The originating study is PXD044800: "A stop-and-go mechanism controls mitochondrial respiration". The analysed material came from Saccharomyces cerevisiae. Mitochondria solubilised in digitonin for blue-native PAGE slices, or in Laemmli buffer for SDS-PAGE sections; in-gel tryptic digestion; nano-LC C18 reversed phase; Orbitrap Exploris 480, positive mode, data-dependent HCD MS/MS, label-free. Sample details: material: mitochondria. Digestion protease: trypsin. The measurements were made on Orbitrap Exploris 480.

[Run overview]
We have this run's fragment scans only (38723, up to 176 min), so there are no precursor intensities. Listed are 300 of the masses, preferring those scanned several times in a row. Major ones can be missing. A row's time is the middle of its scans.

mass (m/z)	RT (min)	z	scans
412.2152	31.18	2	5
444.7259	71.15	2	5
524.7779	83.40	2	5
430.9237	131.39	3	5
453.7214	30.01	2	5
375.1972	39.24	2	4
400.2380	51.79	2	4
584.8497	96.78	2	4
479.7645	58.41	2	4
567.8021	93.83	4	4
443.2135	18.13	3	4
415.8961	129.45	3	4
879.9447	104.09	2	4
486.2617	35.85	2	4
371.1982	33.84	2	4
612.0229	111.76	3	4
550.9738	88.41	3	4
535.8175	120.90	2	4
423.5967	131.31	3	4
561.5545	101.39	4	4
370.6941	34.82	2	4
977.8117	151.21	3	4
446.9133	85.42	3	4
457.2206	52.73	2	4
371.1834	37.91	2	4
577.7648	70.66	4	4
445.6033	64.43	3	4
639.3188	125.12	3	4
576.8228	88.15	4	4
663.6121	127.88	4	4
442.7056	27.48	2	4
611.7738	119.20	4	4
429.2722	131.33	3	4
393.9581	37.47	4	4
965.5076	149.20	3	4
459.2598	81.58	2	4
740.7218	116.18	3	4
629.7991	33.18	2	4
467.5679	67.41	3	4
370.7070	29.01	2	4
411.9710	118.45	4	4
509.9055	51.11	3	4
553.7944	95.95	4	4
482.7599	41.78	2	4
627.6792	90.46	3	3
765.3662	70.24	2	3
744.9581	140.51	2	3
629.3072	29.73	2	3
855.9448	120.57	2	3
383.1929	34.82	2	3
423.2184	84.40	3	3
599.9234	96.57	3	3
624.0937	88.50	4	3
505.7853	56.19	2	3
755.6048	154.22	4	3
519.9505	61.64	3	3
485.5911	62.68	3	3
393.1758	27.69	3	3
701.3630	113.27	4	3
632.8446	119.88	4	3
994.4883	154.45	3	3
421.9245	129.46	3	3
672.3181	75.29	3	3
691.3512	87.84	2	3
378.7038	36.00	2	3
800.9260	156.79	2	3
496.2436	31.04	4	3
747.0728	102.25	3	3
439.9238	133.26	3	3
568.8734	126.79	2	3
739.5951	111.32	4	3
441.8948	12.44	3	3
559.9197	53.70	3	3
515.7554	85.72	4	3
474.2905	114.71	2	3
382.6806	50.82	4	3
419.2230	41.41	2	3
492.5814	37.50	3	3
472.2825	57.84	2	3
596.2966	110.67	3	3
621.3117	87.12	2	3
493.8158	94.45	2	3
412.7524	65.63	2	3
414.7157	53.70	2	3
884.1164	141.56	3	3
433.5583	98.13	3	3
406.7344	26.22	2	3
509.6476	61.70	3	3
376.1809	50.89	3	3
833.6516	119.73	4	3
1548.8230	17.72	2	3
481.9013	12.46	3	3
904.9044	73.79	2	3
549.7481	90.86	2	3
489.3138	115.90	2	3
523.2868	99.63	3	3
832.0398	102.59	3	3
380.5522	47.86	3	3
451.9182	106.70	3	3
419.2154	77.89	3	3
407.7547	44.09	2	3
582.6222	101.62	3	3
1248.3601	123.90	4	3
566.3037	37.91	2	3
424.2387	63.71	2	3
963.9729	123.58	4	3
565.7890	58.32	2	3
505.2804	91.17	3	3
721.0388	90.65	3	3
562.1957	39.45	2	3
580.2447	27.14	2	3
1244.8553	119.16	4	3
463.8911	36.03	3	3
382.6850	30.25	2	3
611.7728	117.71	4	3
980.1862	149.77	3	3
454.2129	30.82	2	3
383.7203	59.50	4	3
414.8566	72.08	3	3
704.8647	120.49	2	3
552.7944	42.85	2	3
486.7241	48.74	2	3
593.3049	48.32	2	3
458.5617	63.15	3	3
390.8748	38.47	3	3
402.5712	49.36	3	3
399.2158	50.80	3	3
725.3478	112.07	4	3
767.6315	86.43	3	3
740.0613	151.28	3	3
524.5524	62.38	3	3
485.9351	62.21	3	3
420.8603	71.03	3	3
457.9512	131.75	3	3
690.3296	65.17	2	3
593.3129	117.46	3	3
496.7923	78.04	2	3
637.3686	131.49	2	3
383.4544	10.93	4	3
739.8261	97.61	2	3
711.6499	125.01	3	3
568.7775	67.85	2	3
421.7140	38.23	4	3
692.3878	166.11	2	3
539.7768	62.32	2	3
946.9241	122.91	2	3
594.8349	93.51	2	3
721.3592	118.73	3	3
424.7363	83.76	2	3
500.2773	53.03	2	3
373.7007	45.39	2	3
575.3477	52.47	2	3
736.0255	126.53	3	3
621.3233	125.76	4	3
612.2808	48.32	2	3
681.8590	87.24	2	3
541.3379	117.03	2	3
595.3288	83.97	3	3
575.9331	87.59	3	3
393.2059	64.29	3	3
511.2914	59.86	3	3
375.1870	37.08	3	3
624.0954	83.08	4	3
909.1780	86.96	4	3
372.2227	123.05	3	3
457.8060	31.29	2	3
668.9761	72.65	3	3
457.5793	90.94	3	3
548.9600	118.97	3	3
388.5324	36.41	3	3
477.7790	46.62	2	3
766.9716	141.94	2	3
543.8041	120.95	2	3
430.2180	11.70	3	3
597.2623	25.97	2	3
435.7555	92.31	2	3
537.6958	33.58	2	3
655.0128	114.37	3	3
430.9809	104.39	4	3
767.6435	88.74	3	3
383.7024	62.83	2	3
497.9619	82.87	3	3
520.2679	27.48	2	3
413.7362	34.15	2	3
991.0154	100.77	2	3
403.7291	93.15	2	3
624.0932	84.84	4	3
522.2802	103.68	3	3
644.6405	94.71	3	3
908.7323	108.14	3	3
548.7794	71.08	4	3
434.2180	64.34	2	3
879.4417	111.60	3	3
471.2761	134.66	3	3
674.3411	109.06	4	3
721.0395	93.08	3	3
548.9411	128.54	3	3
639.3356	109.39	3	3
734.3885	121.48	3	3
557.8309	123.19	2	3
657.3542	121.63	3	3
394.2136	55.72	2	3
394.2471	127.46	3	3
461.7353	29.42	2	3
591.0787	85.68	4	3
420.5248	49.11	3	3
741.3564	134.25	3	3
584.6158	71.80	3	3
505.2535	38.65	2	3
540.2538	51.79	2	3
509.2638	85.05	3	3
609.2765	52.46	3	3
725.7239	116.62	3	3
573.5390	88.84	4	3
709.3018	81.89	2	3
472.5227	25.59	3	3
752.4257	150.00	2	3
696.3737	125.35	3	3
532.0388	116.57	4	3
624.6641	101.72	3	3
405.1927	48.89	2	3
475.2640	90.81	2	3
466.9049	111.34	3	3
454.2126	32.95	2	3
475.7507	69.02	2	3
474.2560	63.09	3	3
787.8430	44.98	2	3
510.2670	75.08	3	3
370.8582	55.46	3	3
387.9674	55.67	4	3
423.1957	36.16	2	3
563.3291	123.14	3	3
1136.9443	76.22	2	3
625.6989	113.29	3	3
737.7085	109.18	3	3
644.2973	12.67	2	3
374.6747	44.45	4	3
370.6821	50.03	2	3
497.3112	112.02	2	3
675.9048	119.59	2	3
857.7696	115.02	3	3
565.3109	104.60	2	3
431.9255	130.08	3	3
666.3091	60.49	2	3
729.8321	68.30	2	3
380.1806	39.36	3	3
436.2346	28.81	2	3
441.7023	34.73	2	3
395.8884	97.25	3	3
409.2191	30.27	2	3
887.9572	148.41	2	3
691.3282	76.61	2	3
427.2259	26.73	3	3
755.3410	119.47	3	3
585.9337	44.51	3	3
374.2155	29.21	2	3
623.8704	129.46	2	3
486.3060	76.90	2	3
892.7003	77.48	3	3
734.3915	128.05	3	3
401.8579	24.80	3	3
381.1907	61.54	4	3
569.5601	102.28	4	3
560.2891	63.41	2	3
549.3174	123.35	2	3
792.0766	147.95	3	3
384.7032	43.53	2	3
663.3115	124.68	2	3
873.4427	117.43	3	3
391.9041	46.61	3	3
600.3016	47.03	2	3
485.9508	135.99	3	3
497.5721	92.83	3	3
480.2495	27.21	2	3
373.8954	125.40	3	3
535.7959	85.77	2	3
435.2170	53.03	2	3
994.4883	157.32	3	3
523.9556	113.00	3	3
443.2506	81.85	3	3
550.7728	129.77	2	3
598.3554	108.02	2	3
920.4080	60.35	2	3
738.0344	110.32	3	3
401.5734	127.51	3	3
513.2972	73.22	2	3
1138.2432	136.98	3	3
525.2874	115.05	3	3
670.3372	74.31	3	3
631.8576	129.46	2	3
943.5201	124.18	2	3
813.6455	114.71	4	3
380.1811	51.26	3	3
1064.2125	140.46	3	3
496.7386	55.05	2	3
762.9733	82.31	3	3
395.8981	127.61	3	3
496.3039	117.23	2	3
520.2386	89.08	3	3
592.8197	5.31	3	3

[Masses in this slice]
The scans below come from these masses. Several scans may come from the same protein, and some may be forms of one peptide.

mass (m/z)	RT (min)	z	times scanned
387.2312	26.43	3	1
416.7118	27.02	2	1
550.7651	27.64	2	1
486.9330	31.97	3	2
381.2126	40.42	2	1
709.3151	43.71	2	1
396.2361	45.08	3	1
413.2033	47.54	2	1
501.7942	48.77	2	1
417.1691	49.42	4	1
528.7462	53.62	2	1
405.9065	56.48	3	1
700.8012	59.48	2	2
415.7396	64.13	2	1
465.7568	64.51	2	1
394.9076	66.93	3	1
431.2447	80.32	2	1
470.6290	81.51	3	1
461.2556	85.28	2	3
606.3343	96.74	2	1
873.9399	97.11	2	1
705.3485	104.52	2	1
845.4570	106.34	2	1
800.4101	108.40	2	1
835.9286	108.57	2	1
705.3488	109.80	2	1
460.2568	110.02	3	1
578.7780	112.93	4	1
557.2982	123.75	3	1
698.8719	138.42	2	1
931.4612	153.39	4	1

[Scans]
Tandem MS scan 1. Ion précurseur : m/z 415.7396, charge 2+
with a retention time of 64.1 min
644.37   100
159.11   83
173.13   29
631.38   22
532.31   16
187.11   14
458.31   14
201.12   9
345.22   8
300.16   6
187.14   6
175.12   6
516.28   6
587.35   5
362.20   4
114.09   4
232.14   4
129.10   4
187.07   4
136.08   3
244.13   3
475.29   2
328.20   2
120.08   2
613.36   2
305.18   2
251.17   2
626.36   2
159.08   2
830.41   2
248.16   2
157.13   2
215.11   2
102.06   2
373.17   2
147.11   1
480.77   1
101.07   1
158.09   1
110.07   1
Candidate: VSGLDIAR
Probability correct: 0.75
Fragment annotation:
- y6, 644.37
- a2, 159.11
- b2, 187.11
- internal DIA, 300.16
- y1, 175.12
- y5, 587.35
- b3, 244.13
- y6-H2O, 626.36
- internal SGLD, 373.17
- y1-NH3, 158.09
Likely interfering peptide: SLVGLGGTK, 2+, precursor 416.25. Ions: y1 147.11, b2 201.12, y2 248.16, y3 305.18, y4 362.20, y5 475.29, y6 532.31, y7 631.38

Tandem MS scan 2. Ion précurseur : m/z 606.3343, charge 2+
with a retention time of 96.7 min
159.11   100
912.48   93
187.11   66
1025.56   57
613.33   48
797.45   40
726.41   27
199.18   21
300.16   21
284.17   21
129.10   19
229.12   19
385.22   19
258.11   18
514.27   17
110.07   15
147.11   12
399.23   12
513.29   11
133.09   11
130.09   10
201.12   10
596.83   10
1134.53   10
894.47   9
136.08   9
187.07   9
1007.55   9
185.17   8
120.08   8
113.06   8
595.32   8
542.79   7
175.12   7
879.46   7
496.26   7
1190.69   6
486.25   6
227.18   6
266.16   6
Candidate: SVIDAIVETHK
Probability correct: 0.99
Fragment annotation:
- a2, 159.11
- y8, 912.48
- b2, 187.11
- y9, 1025.56
- y5, 613.33
- y7, 797.45
- y6, 726.41
- internal IDA, 300.16
- y2, 284.17
- y1-H2O, 129.10
- internal ID, 229.12
- y3, 385.22
- y4, 514.27
- H immonium, 110.07
- y1, 147.11
- y7 2+, 399.23
- y9 2+, 513.29
- y1-NH3, 130.09
- internal ID-CO, 201.12
- y8-H2O, 894.47
- internal DA, 187.07
- y9-H2O, 1007.55
- y5-H2O, 595.32
- y4-H2O, 496.26
- b5, 486.25
- y2-H2O, 266.16

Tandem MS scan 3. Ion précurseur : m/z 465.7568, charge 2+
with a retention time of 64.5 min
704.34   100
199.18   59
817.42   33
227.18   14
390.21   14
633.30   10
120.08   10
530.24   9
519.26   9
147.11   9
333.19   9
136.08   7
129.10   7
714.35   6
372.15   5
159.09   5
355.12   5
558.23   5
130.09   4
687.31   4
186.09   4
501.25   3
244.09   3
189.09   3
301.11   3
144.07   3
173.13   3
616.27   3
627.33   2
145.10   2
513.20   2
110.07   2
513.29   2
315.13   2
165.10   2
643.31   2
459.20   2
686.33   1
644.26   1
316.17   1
Candidate: IIANEGWK
Probability correct: 0.99
Fragment annotation:
- y6, 704.34
- a2, 199.18
- y7, 817.42
- b2, 227.18
- y3, 390.21
- y5, 633.30
- y4, 519.26
- y1, 147.11
- y2, 333.19
- y1-H2O, 129.10
- internal ANEG, 372.15
- W immonium, 159.09
- y1-NH3, 130.09
- y6-NH3, 687.31
- internal AN, 186.09
- y4-H2O, 501.25
- internal NE, 244.09
- internal NEG, 301.11
- y5-NH3, 616.27
- internal ANE, 315.13
- y6-H2O, 686.33
- y2-NH3, 316.17

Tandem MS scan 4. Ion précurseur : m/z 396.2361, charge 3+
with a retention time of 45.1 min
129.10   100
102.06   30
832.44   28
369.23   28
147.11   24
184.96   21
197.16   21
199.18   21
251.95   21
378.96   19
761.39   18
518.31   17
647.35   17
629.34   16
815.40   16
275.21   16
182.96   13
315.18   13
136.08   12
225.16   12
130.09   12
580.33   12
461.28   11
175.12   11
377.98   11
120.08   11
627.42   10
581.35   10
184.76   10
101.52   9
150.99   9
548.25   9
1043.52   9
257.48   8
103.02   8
Candidate: KIIANEGWKK
Probability correct: 0.99
Fragment annotation:
- y1-H2O, 129.10
- E immonium, 102.06
- y7, 832.44
- y1, 147.11
- y6, 761.39
- y4, 518.31
- y5, 647.35
- y5-H2O, 629.34
- y7-NH3, 815.40
- y2, 275.21
- y5-H2O 2+, 315.18
- b2-NH3, 225.16
- y1-NH3, 130.09
- y3, 461.28

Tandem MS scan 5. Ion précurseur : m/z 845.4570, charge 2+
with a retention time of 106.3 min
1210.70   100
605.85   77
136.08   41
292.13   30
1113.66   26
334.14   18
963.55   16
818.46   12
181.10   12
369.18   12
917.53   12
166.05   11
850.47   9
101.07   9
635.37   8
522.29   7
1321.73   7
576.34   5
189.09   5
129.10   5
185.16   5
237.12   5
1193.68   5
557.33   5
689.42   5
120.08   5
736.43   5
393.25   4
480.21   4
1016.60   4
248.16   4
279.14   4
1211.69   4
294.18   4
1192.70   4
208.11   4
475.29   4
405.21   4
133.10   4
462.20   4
Candidate: STYQPPVVEITNITK
Probability correct: 0.99
Fragment annotation:
- y11, 1210.70
- y11 2+, 605.85
- Y immonium, 136.08
- internal YQ, 292.13
- y10, 1113.66
- b3-H2O, 334.14
- y7, 818.46
- y8, 917.53
- Q immonium, 101.07
- internal PPVVEI, 635.37
- internal PPVVE, 522.29
- y12-NH3, 1321.73
- y5, 576.34
- b2, 189.09
- y1-H2O, 129.10
- y11-NH3, 1193.68
- y10 2+, 557.33
- y6, 689.42
- internal PPVV, 393.25
- b4, 480.21
- y9, 1016.60
- y2, 248.16
- internal PPV, 294.18
- y11-H2O, 1192.70
- y4, 475.29
- b4-H2O, 462.20

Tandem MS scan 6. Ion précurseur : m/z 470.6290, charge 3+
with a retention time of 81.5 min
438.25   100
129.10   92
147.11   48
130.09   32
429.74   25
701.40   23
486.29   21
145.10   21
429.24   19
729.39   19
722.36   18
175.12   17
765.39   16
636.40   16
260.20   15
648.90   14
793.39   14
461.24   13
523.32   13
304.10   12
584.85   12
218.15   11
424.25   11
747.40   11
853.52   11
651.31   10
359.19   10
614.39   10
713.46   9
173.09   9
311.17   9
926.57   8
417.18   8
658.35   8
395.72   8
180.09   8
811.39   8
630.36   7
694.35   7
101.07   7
Candidate: LKLENVVKPEIK
Probability correct: 0.99
Fragment annotation:
- y1-H2O, 129.10
- y1, 147.11
- y1-NH3, 130.09
- y4, 486.29
- y2, 260.20
- y11 2+, 648.90
- y10 2+, 584.85
- y5, 614.39
- y6, 713.46
- y8, 926.57

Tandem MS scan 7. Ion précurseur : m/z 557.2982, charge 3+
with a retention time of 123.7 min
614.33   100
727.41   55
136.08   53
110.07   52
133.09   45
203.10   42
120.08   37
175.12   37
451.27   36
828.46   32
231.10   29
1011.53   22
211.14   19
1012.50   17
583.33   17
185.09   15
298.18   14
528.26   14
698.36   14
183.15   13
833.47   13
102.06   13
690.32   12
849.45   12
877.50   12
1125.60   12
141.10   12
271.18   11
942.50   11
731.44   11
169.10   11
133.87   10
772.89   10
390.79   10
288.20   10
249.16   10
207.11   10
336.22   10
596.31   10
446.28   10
Candidate: TESPIISNTLYYIR
Probability correct: 0.99
Fragment annotation:
- y4, 614.33
- y5, 727.41
- Y immonium, 136.08
- a2, 203.10
- y1, 175.12
- y3, 451.27
- y6, 828.46
- b2, 231.10
- y8-H2O, 1011.53
- internal PI, 211.14
- y8-NH3, 1012.50
- internal SP, 185.09
- internal SPI, 298.18
- b5, 528.26
- internal PI-CO, 183.15
- E immonium, 102.06
- y9-NH3, 1125.60
- y2-NH3, 271.18
- y7, 942.50
- y2, 288.20

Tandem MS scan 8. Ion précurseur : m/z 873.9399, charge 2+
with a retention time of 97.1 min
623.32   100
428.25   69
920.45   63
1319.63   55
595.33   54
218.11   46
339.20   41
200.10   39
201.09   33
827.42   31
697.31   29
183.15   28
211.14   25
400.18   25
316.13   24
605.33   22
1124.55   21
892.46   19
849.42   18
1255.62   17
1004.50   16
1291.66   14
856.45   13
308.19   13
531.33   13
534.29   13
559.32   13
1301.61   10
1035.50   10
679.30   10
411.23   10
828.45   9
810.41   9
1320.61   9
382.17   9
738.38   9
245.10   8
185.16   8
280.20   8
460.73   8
Candidate: PM[Oxidation]APPLPEAPSSQPLQA
Probability correct: 0.85
Fragment annotation:
- b6, 623.32
- y4, 428.25
- b9, 920.45
- b13, 1319.63
- a6, 595.33
- y2, 218.11
- internal QPL, 339.20
- y2-H2O, 200.10
- y2-NH3, 201.09
- y8, 827.42
- internal PL-CO, 183.15
- internal PL, 211.14
- internal PSSQ, 400.18
- b3, 316.13
- internal PPLPEA, 605.33
- y11, 1124.55
- a9, 892.46
- b8, 849.42
- b13-CH4SO, 1255.62
- b9-CH4SO, 856.45
- internal PPL, 308.19
- internal PPLPE, 534.29
- b6-CH4SO, 559.32
- b13-H2O, 1301.61
- y4-NH3, 411.23
- y8-NH3, 810.41
- b2, 245.10

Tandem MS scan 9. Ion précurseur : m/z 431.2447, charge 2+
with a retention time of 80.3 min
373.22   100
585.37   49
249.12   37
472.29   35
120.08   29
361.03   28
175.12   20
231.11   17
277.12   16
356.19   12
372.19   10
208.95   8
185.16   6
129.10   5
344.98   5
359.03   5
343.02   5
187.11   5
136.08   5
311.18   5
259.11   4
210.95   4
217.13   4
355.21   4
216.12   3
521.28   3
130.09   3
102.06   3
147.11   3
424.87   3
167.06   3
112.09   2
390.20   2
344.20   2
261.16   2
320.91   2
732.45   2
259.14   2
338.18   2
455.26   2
Candidate: EFLVPTR
Probability correct: 0.99
Fragment annotation:
- y3, 373.22
- y5, 585.37
- a2, 249.12
- y4, 472.29
- F immonium, 120.08
- y1, 175.12
- b2, 277.12
- y3-NH3, 356.19
- b3-H2O, 372.19
- b2-H2O, 259.11
- y3-H2O, 355.21
- a1, 102.06
- R-NH3 immonium, 112.09
- b3, 390.20
- internal FL, 261.16
- y2-NH3, 259.14
- y4-NH3, 455.26

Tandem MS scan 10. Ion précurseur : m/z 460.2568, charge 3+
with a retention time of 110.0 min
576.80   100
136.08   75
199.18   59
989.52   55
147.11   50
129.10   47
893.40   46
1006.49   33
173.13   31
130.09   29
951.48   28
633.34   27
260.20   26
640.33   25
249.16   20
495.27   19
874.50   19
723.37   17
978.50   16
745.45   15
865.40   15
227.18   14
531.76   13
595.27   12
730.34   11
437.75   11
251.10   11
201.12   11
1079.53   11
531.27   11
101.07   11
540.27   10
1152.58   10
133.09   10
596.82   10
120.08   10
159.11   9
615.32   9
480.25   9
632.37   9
Candidate: LLYDEIRSELK
Probability correct: 0.99
Fragment annotation:
- y9 2+, 576.80
- Y immonium, 136.08
- a2, 199.18
- y8, 989.52
- y1, 147.11
- y1-H2O, 129.10
- y1-NH3, 130.09
- y10 2+, 633.34
- y2, 260.20
- y8 2+, 495.27
- y7, 874.50
- y6, 745.45
- b2, 227.18
- y7 2+, 437.75
- y9, 1152.58
- y5, 632.37

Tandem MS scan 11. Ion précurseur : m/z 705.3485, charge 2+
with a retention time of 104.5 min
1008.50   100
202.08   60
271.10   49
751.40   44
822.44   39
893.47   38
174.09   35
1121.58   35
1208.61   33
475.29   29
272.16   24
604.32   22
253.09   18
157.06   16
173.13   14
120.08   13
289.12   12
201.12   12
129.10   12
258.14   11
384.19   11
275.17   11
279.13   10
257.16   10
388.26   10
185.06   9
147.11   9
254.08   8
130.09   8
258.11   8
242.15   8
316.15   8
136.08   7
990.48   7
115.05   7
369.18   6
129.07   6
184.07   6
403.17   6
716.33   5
Candidate: NSSIDAAFQ[Deamidated]SLQK
Probability correct: 0.99
Fragment annotation:
- y9, 1008.50
- b2, 202.08
- b3-H2O, 271.10
- y6, 751.40
- y7, 822.44
- y8, 893.47
- a2, 174.09
- y10, 1121.58
- y11, 1208.61
- y4, 475.29
- y5, 604.32
- internal SI-CO, 173.13
- F immonium, 120.08
- b3, 289.12
- internal SI, 201.12
- y1-H2O, 129.10
- y2-NH3, 258.14
- b4-H2O, 384.19
- y2, 275.17
- y2-H2O, 257.16
- y3, 388.26
- b2-NH3, 185.06
- y1, 147.11
- y1-NH3, 130.09
- internal DAA, 258.11
- internal LQ, 242.15
- internal SID, 316.15
- y9-H2O, 990.48
- b2-H2O, 184.07

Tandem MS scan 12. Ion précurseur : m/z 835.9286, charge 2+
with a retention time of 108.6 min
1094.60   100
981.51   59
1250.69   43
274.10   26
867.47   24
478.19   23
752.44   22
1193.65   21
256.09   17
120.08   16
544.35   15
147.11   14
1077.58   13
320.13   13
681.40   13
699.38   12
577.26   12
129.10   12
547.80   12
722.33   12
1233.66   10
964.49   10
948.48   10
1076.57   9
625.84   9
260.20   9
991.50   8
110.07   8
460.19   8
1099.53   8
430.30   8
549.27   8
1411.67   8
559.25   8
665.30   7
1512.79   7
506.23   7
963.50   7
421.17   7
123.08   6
Candidate: ASDFGVLNDAHNGLLK
Probability correct: 0.99
Fragment annotation:
- y10, 1094.60
- y9, 981.51
- y12, 1250.69
- b3, 274.10
- y8, 867.47
- b5, 478.19
- y7, 752.44
- y11, 1193.65
- b3-H2O, 256.09
- F immonium, 120.08
- y5, 544.35
- y1, 147.11
- y10-NH3, 1077.58
- internal DFG, 320.13
- y6, 681.40
- y13 2+, 699.38
- b6, 577.26
- y1-H2O, 129.10
- y10 2+, 547.80
- y12-NH3, 1233.66
- y9-NH3, 964.49
- y10-H2O, 1076.57
- y12 2+, 625.84
- y2, 260.20
- H immonium, 110.07
- b5-H2O, 460.19
- y4, 430.30
- b14, 1411.67
- b6-H2O, 559.25
- y14, 1512.79
- y9-H2O, 963.50
- b4, 421.17

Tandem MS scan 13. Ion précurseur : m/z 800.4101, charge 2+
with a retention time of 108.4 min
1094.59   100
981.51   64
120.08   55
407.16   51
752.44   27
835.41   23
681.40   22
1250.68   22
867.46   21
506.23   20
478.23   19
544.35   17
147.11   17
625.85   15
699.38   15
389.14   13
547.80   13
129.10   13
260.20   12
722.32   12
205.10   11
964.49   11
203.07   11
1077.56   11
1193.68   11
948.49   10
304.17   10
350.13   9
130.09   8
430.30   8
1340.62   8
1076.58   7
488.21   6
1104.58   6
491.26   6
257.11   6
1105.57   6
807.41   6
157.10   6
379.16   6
Against scan 12, the neutral mass is about 71.04 Da lighter. The peaks in common include that scan's y8, y9, y10, y10 2+, y11, y12, y12 2+ and y13 2+. Shifted by that mass: scan 12's b3 to 203.07 (b2 here), b4 to 350.13 (b3 here), b5 to 407.16 (b4 here), b6 to 506.23 (b5 here), b14 to 1340.62 (b13 here).
Candidate: SDFGVLNDAHNGLLK
Probability correct: 0.99
Fragment annotation:
- y10, 1094.59
- y9, 981.51
- F immonium, 120.08
- b4, 407.16
- y7, 752.44
- y6, 681.40
- y12, 1250.68
- y8, 867.46
- b5, 506.23
- a5, 478.23
- y5, 544.35
- y1, 147.11
- y12 2+, 625.85
- y13 2+, 699.38
- b4-H2O, 389.14
- y10 2+, 547.80
- y1-H2O, 129.10
- y2, 260.20
- internal FG, 205.10
- y9-NH3, 964.49
- b2, 203.07
- y10-NH3, 1077.56
- y11, 1193.68
- internal FGV, 304.17
- b3, 350.13
- y1-NH3, 130.09
- y4, 430.30
- b13, 1340.62
- y10-H2O, 1076.58
- b5-H2O, 488.21
- y9 2+, 491.26
- internal GV, 157.10
- a4, 379.16

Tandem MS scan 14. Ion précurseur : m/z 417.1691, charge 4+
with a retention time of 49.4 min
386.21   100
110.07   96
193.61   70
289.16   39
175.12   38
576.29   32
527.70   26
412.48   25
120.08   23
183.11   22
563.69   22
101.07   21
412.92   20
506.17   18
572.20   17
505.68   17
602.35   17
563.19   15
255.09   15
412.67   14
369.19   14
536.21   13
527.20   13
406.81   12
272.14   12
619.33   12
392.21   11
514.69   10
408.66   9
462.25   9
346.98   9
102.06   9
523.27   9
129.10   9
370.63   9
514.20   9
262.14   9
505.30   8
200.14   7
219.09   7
Candidate: no peptide assigned

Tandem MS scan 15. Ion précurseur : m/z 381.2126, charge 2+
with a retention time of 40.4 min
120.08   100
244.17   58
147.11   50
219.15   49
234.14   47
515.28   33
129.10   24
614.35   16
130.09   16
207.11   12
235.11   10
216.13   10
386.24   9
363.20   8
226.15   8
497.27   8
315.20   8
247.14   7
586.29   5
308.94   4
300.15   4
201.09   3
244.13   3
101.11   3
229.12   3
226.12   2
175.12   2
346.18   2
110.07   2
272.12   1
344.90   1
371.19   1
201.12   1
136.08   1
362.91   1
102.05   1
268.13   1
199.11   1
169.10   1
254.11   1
Candidate: FVEAAPK
Probability correct: 0.99
Fragment annotation:
- F immonium, 120.08
- y2, 244.17
- y1, 147.11
- a2, 219.15
- y5, 515.28
- y1-H2O, 129.10
- y6, 614.35
- y1-NH3, 130.09
- y4, 386.24
- y2-H2O, 226.15
- y5-H2O, 497.27
- y3, 315.20
- b2, 247.14
- internal VEA, 300.15
- internal EA, 201.09
- K immonium, 101.11
- internal VE, 229.12
- internal EAA, 272.12
- internal VEAA, 371.19
- internal VE-CO, 201.12
- E immonium, 102.05
- internal AP, 169.10
- internal EAA-H2O, 254.11

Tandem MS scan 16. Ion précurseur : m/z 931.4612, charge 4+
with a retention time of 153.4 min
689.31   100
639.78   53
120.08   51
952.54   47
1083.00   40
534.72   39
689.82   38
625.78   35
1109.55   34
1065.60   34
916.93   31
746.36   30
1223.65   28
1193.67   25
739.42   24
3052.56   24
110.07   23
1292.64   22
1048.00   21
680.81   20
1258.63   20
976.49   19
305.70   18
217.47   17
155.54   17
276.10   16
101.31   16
Candidate: [Acetyl]-SADHSRDPC[Carbamidomethyl]PIVILNDFGGAFAM[Oxidation]GAIGGVVWHGIK
Probability correct: 0.90
Fragment annotation:
- b12 2+, 689.31
- b11 2+, 639.78
- F immonium, 120.08
- y9, 952.54
- b20 2+, 1083.00
- b9 2+, 534.72
- y10, 1065.60
- b16 2+, 916.93
- y12, 1193.67
- y6, 739.42
- H immonium, 110.07
- b12-NH3 2+, 680.81

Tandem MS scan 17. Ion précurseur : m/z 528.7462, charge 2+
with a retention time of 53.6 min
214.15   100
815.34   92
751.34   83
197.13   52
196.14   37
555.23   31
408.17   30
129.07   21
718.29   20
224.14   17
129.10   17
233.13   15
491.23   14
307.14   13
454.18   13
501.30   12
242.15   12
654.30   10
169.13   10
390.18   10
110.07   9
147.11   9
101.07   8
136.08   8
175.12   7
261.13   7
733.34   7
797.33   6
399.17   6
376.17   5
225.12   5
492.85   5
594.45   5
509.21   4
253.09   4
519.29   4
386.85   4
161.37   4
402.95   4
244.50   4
Candidate: QIPYTM[Oxidation]C[Carbamidomethyl]K
Probability correct: 0.99
Fragment annotation:
- a2, 214.15
- y6, 815.34
- y6-CH4SO, 751.34
- y4, 555.23
- y6 2+, 408.17
- y5, 718.29
- b2-H2O, 224.14
- y1-H2O, 129.10
- internal PY-CO, 233.13
- y4-CH4SO, 491.23
- y2, 307.14
- y3, 454.18
- b2, 242.15
- y5-CH4SO, 654.30
- y3-CH4SO, 390.18
- y1, 147.11
- a1, 101.07
- Y immonium, 136.08
- internal PY, 261.13
- y6-H2O, 797.33
- y6-H2O 2+, 399.17
- y6-CH4SO 2+, 376.17
- b2-NH3, 225.12
- internal PYTM[Oxidation], 509.21

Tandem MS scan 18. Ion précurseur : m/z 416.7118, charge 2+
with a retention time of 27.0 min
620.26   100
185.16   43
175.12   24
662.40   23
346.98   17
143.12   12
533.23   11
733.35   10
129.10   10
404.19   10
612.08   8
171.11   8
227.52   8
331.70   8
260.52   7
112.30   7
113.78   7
Candidate: VLSENN[Deamidated]R
Probability correct: 0.80
Lower-ranked matches: VLSEN[Deamidated]NR - 0.20
The peaks do not settle the modification site.
Fragment annotation (first sequence):
- y5, 620.26
- a2, 185.16
- y1, 175.12
- y4, 533.23
- y6, 733.35
- y3, 404.19

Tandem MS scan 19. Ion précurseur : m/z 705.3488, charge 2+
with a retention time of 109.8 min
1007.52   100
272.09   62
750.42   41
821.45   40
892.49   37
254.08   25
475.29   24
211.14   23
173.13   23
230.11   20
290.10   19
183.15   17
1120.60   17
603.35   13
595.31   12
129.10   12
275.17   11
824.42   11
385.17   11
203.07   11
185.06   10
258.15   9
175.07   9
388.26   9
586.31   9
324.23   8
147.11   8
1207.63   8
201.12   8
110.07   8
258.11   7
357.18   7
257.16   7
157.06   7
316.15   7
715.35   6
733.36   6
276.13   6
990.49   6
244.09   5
The same precursor as scan 11, but 5 min later. A modification may sit on another residue here, which would move the fragments between the two sites. Recurring here: scan 11's y1, y2, y3 and y4.
Candidate: N[Deamidated]SSIDAAFQSLQK
Probability correct: 0.98
Fragment annotation:
- y9, 1007.52
- b3-H2O, 272.09
- y6, 750.42
- y7, 821.45
- y8, 892.49
- y4, 475.29
- internal SI-CO, 173.13
- b3, 290.10
- y10, 1120.60
- y5, 603.35
- y1-H2O, 129.10
- y2, 275.17
- b4-H2O, 385.17
- b2, 203.07
- b2-H2O, 185.06
- y2-NH3, 258.15
- a2, 175.07
- y3, 388.26
- y1, 147.11
- y11, 1207.63
- internal SI, 201.12
- internal DAA, 258.11
- y2-H2O, 257.16
- internal SID, 316.15
- internal FQ, 276.13
- y9-NH3, 990.49

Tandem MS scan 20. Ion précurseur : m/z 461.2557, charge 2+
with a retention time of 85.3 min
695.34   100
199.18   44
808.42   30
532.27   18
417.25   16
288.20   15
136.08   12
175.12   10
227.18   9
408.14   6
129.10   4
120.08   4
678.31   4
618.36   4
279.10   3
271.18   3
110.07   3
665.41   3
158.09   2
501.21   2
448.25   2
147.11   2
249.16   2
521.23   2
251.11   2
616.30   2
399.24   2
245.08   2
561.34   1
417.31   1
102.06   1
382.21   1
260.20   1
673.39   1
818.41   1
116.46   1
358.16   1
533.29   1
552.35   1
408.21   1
Relative to scan 10, this peptide measures about 457.25 Da lighter. Recurring here: scan 10's b2. Shifted by that mass: scan 10's y5 to 175.12 (y1 here), y6 to 288.20 (y2 here), y7 to 417.25 (y3 here), y8 to 532.27 (y4 here), y9 to 695.34 (y5 here).
Candidate: LLYDEIR
Probability correct: 0.99
Fragment annotation:
- y5, 695.34
- a2, 199.18
- y6, 808.42
- y4, 532.27
- y3, 417.25
- y2, 288.20
- Y immonium, 136.08
- y1, 175.12
- b2, 227.18
- internal YDE, 408.14
- y5-NH3, 678.31
- internal YD, 279.10
- y2-NH3, 271.18
- y1-NH3, 158.09
- internal LYDE, 521.23
- y3-H2O, 399.24
- internal DE, 245.08
- E immonium, 102.06
- internal DEI, 358.16

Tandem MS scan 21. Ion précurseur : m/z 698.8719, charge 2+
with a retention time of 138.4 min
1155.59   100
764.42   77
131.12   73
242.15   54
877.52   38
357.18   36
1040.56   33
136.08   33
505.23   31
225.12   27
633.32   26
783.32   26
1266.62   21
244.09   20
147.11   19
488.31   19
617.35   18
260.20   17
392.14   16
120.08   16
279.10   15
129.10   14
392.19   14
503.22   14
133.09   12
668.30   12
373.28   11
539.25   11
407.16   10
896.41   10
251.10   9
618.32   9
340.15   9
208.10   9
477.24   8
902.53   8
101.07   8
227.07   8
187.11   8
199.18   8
Candidate: LQDYIFEDILK
Probability correct: 0.99
Fragment annotation:
- y9, 1155.59
- y6, 764.42
- b2, 242.15
- y7, 877.52
- b3, 357.18
- y8, 1040.56
- Y immonium, 136.08
- internal IFED, 505.23
- b2-NH3, 225.12
- b5, 633.32
- y10-NH3, 1266.62
- internal QD, 244.09
- y1, 147.11
- y4, 488.31
- y5, 617.35
- y2, 260.20
- F immonium, 120.08
- internal DY, 279.10
- y1-H2O, 129.10
- b4-NH3, 503.22
- y3, 373.28
- internal DYIF, 539.25
- internal QDY, 407.16
- internal DY-CO, 251.10
- b3-NH3, 340.15
- Q immonium, 101.07

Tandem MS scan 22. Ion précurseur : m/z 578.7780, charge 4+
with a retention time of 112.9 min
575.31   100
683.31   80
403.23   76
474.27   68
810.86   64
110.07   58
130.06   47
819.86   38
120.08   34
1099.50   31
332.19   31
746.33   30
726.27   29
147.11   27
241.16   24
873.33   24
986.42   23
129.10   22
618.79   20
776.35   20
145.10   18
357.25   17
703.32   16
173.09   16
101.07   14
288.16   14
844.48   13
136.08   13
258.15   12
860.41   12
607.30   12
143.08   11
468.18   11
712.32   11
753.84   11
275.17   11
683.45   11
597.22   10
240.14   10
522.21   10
Candidate: NTHDEEFLIHEWSVTAAGQK
Probability correct: 0.99
Fragment annotation:
- y6, 575.31
- b11 2+, 683.31
- y4, 403.23
- y5, 474.27
- b13-H2O 2+, 810.86
- H immonium, 110.07
- b13 2+, 819.86
- F immonium, 120.08
- b9, 1099.50
- y3, 332.19
- b6, 726.27
- y1, 147.11
- b7, 873.33
- b8, 986.42
- y1-H2O, 129.10
- b10 2+, 618.79
- b12 2+, 776.35
- internal TA-CO, 145.10
- internal TA, 173.09
- Q immonium, 101.07
- y6 2+, 288.16
- y2-NH3, 258.15
- y11 2+, 607.30
- internal AA, 143.08
- b4, 468.18
- y2, 275.17
- b5, 597.22

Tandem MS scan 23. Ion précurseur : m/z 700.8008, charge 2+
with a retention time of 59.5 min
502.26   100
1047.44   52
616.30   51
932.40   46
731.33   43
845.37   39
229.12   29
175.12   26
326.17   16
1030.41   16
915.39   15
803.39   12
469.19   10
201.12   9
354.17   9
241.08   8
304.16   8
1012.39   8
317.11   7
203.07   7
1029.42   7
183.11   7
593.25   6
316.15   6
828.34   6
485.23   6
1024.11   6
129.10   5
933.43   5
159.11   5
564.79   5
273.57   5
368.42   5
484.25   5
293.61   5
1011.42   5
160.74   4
Candidate: [Gln->pyro-Glu]-QEIDSNDNPTER
Probability correct: 0.99
Fragment annotation:
- y4, 502.26
- y9, 1047.44
- y5, 616.30
- y8, 932.40
- y6, 731.33
- y7, 845.37
- internal ID, 229.12
- y1, 175.12
- a3, 326.17
- y9-NH3, 1030.41
- y8-NH3, 915.39
- b4, 469.19
- internal ID-CO, 201.12
- b3, 354.17
- b2, 241.08
- y2, 304.16
- internal DSN, 317.11
- internal DS, 203.07
- y9-H2O, 1029.42
- internal IDS, 316.15
- y7-NH3, 828.34
- y4-H2O, 484.25

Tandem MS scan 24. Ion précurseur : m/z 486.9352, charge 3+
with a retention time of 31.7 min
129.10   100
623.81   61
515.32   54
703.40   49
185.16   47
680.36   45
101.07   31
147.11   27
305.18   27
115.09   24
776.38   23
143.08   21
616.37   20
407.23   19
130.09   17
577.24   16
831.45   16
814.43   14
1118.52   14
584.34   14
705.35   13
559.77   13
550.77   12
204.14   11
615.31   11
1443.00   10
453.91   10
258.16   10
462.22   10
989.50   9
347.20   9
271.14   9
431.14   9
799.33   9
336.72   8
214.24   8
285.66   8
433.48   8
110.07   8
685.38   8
Candidate: VLKENVAKDDAEK
Probability correct: 0.90
Fragment annotation:
- y1-H2O, 129.10
- y11 2+, 623.81
- a2, 185.16
- y12 2+, 680.36
- y1, 147.11
- y7, 776.38
- y1-NH3, 130.09
- y5, 577.24
- y10, 1118.52
- b5, 584.34
- y6, 705.35
- y10 2+, 559.77
- y10-H2O 2+, 550.77
- y11-NH3 2+, 615.31
- y4, 462.22
- y9, 989.50
- y3, 347.20
- internal DDAE, 431.14

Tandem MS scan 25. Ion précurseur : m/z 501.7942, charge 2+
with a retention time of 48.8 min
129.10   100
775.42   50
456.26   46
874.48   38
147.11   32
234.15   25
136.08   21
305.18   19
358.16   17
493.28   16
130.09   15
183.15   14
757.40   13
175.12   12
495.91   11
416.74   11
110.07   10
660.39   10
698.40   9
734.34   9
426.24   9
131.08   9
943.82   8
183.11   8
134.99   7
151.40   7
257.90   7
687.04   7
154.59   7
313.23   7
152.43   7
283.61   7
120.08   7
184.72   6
Candidate: KVDELIASK
Probability correct: 0.99
Fragment annotation:
- y1-H2O, 129.10
- y7, 775.42
- y8, 874.48
- y1, 147.11
- y2, 234.15
- y3, 305.18
- internal DEL, 358.16
- precursor-NH3 2+, 493.28
- y1-NH3, 130.09
- y7-H2O, 757.40
- y6, 660.39
- b6, 698.40

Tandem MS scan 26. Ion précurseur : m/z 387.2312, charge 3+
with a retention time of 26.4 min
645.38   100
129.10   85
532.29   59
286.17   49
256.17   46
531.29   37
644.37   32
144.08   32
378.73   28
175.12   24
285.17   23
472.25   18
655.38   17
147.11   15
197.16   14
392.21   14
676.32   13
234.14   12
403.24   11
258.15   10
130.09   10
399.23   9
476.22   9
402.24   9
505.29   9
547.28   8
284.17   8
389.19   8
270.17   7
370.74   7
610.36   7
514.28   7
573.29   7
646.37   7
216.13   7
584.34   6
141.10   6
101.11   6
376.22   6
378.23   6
Candidate: RIEK[Carbamidomethyl]ALSASK
Probability correct: 0.40
Fragment annotation:
- y1-H2O, 129.10
- b5, 655.38
- y1, 147.11
- y4, 392.21
- y2, 234.14
- y1-NH3, 130.09
- b3, 399.23
- y5, 505.29
- b4-NH3 2+, 284.17
- y2-H2O, 216.13
- b4, 584.34
- K immonium, 101.11
- b6-NH3 2+, 376.22

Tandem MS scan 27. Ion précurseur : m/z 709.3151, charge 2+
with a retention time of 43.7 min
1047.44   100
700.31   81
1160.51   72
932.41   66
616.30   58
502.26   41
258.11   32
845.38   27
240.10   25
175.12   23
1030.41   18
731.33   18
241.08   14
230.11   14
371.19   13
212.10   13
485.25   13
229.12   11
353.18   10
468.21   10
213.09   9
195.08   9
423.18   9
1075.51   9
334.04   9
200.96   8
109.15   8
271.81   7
Relative to scan 23, this peptide measures about 17.03 Da heavier. Shared peaks include scan 23's y1, y4, y5, y6, y7, y8 and y9. Moved by the same mass: that scan's b2 to 258.11, b3 to 371.19.
Candidate: QEIDSNDNPTER
Probability correct: 0.99
Fragment annotation:
- y9, 1047.44
- precursor-H2O 2+, 700.31
- y10, 1160.51
- y8, 932.41
- y5, 616.30
- y4, 502.26
- b2, 258.11
- y7, 845.38
- b2-H2O, 240.10
- y1, 175.12
- y9-NH3, 1030.41
- y6, 731.33
- b2-NH3, 241.08
- a2, 230.11
- b3, 371.19
- internal NP, 212.10
- internal ID, 229.12
- b3-H2O, 353.18
- b4-H2O, 468.21

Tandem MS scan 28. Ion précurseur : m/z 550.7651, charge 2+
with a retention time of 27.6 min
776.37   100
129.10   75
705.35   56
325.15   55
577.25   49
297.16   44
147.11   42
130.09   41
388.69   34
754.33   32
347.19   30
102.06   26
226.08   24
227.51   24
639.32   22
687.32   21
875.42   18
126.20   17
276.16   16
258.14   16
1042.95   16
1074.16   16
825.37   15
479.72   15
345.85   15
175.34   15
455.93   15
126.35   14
Against scan 24, this peptide measures about 358.27 Da lighter. The peaks in common include that scan's y1, y3, y5, y6 and y7. Moved by the same mass: that scan's b5 to 226.08 (b2 here).
Candidate: [Glu->pyro-Glu]-ENVAKDDAEK
Probability correct: 0.75
Fragment annotation:
- y7, 776.37
- y1-H2O, 129.10
- y6, 705.35
- b3, 325.15
- y5, 577.25
- a3, 297.16
- y1, 147.11
- y1-NH3, 130.09
- y7 2+, 388.69
- b7, 754.33
- y3, 347.19
- E immonium, 102.06
- b2, 226.08
- b6, 639.32
- y6-H2O, 687.32
- y2, 276.16
- y2-H2O, 258.14
- b8, 825.37

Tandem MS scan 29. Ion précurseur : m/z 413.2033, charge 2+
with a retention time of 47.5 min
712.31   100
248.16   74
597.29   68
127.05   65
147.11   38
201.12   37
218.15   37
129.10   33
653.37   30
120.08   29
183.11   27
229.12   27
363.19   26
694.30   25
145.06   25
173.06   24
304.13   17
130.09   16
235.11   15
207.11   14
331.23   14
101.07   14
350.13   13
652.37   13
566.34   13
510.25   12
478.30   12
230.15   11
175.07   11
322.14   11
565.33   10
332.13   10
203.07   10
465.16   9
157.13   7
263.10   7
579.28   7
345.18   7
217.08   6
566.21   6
Candidate: LDSFDTK
Probability correct: 0.99
Fragment annotation:
- y6, 712.31
- y2, 248.16
- y5, 597.29
- y1, 147.11
- a2, 201.12
- y1-H2O, 129.10
- F immonium, 120.08
- b2, 229.12
- y3, 363.19
- y6-H2O, 694.30
- y1-NH3, 130.09
- internal SF, 235.11
- internal SF-CO, 207.11
- internal DSF, 350.13
- y4, 510.25
- y2-H2O, 230.15
- internal DS-CO, 175.07
- internal DS, 203.07
- internal DSFD, 465.16
- internal FD, 263.10
- y5-H2O, 579.28
- y3-H2O, 345.18
- internal DT, 217.08
Likely interfering peptide: GDSSFIAK, 2+, precursor 412.71. Ions: b2 173.06, y2 218.15, y3 331.23, y4 478.30, y5 565.33, y6 652.37

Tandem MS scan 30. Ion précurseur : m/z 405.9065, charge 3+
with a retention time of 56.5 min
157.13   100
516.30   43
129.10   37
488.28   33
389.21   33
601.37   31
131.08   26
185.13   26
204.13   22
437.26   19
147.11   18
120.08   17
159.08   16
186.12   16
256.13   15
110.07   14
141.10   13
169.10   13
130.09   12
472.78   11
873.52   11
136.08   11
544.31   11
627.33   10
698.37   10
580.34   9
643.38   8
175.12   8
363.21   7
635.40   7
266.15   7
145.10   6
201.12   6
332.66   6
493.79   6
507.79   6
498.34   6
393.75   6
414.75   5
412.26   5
Candidate: ALSASK[Carbamidomethyl]LVGQGK
Probability correct: 0.90
Fragment annotation:
- a2, 157.13
- y10 2+, 516.30
- y1-H2O, 129.10
- y5, 488.28
- y4, 389.21
- y6, 601.37
- internal SA-CO, 131.08
- b2, 185.13
- y2, 204.13
- y8 2+, 437.26
- y1, 147.11
- internal SA, 159.08
- y2-H2O, 186.12
- y1-NH3, 130.09
- y9 2+, 472.78
- y8, 873.52
- internal LS, 201.12
- y10-NH3 2+, 507.79
- y7 2+, 393.75

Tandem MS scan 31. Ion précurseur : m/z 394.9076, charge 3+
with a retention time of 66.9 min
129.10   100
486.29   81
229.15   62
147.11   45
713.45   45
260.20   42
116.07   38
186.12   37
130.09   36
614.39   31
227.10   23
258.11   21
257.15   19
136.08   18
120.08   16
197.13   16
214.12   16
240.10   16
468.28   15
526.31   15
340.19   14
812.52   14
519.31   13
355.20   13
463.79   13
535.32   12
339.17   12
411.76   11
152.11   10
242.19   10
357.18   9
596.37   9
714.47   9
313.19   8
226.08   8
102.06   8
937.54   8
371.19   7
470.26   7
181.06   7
Compared with scan 6, this peptide measures about 227.16 Da lighter. Recurring here: that scan's y1, y2, y4, y5 and y6. Moved by the same mass, divided by the ion's charge: scan 6's y11 2+ to 535.32 (y9 2+ here).
Candidate: LE[Methyl]NVVKPEIK
Probability correct: 0.90
Fragment annotation:
- y1-H2O, 129.10
- y4, 486.29
- a2, 229.15
- y1, 147.11
- y6, 713.45
- y2, 260.20
- internal NV-CO, 186.12
- y1-NH3, 130.09
- y5, 614.39
- internal PE, 227.10
- internal E[Methyl]N, 258.11
- b2, 257.15
- internal NV, 214.12
- internal E[Methyl]N-H2O, 240.10
- y4-H2O, 468.28
- y9-H2O 2+, 526.31
- internal PEI, 340.19
- y7, 812.52
- internal KPE, 355.20
- y8 2+, 463.79
- y9 2+, 535.32
- internal E[Methyl]NV-H2O, 339.17
- y2-H2O, 242.19
- internal E[Methyl]NV, 357.18
- y5-H2O, 596.37
- internal NVV, 313.19
- E immonium, 102.06
- b3, 371.19
- b4, 470.26

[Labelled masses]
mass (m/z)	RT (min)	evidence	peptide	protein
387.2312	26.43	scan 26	RIEK[Carbamidomethyl]ALSASK (only a guess)	ATP5, if the peptide is right
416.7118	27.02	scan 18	VLSENN[Deamidated]R (site uncertain)	ATP5
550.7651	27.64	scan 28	[Glu->pyro-Glu]-ENVAKDDAEK (uncertain)	MNP1, if the peptide is right
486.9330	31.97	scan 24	VLKENVAKDDAEK	MNP1
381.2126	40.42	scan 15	FVEAAPK	MNP1
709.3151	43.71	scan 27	QEIDSNDNPTER	MRP4
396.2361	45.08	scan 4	KIIANEGWKK	PIC2
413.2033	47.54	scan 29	LDSFDTK	MNP1
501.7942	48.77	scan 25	KVDELIASK	MRPL25
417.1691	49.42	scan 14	no label	-
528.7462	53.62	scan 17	QIPYTM[Oxidation]C[Carbamidomethyl]K	PIC2
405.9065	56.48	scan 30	ALSASK[Carbamidomethyl]LVGQGK	ATP5
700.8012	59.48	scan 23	[Gln->pyro-Glu]-QEIDSNDNPTER	MRP4
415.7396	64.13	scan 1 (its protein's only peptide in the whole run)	VSGLDIAR (uncertain)	SBE22, if the peptide is right (rests on one peptide)
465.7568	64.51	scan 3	IIANEGWK	PIC2
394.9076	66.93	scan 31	LE[Methyl]NVVKPEIK	ATP5
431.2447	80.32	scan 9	EFLVPTR	MSD1
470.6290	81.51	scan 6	LKLENVVKPEIK	ATP5
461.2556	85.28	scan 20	LLYDEIR	MRP4
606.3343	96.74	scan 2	SVIDAIVETHK	ATP5
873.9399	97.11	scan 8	PM[Oxidation]APPLPEAPSSQPLQA	TIM17
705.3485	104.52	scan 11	NSSIDAAFQ[Deamidated]SLQK	ATP5
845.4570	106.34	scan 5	STYQPPVVEITNITK	MTC3
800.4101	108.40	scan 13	SDFGVLNDAHNGLLK	ATP5
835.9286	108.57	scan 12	ASDFGVLNDAHNGLLK	ATP5
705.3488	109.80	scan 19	N[Deamidated]SSIDAAFQSLQK	ATP5
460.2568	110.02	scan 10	LLYDEIRSELK	MRP4
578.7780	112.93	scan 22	NTHDEEFLIHEWSVTAAGQK	COA1
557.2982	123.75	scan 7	TESPIISNTLYYIR	COA1
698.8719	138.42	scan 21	LQDYIFEDILK	MSD1
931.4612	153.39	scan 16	[Acetyl]-SADHSRDPC[Carbamidomethyl]PIVILNDFGGAFAM[Oxidation]GAIGGVVWHGIK	TIM17

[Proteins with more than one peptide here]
- Scans 2, 6, 11, 12, 13, 18, 19, 30 and 31: 8 peptides of ATP synthase subunit 5, mitochondrial (ATP5, P09457). These scans cover residues 47-59, 86-96, 108-114, 122-137, 157-168 and 170-181 of its 212 residues. Scan 26 may belong here too.
- Scans 3, 4 and 17: 3 peptides of Mitochondrial phosphate carrier protein 2 (PIC2, P40035). These scans cover residues 62-71 and 176-183 of its 300 residues.
- Scans 7 and 22: 2 peptides of Cytochrome c oxidase assembly factor 1 (COA1, P40452). These scans cover residues 97-110 and 166-185 of its 197 residues.
- Scans 8 and 16: 2 peptides of Mitochondrial import inner membrane translocase subunit TIM17 (TIM17, P39515). These scans cover residues 2-36 and 142-158 of its 158 residues.
- Scans 9 and 21: 2 peptides of Aspartate--tRNA ligase, mitochondrial (MSD1, P15179). These scans cover residues 202-208 and 566-576 of its 658 residues.
- Scans 10, 20, 23 and 27: 3 peptides of Small ribosomal subunit protein uS2m (MRP4, P32902). These scans cover residues 49-59 and 293-304 of its 394 residues.
- Scans 15, 24 and 29: 3 peptides of Large ribosomal subunit protein bL12m (MNP1, P53163). These scans cover residues 131-137 and 160-179 of its 194 residues. Scan 28 may belong here too.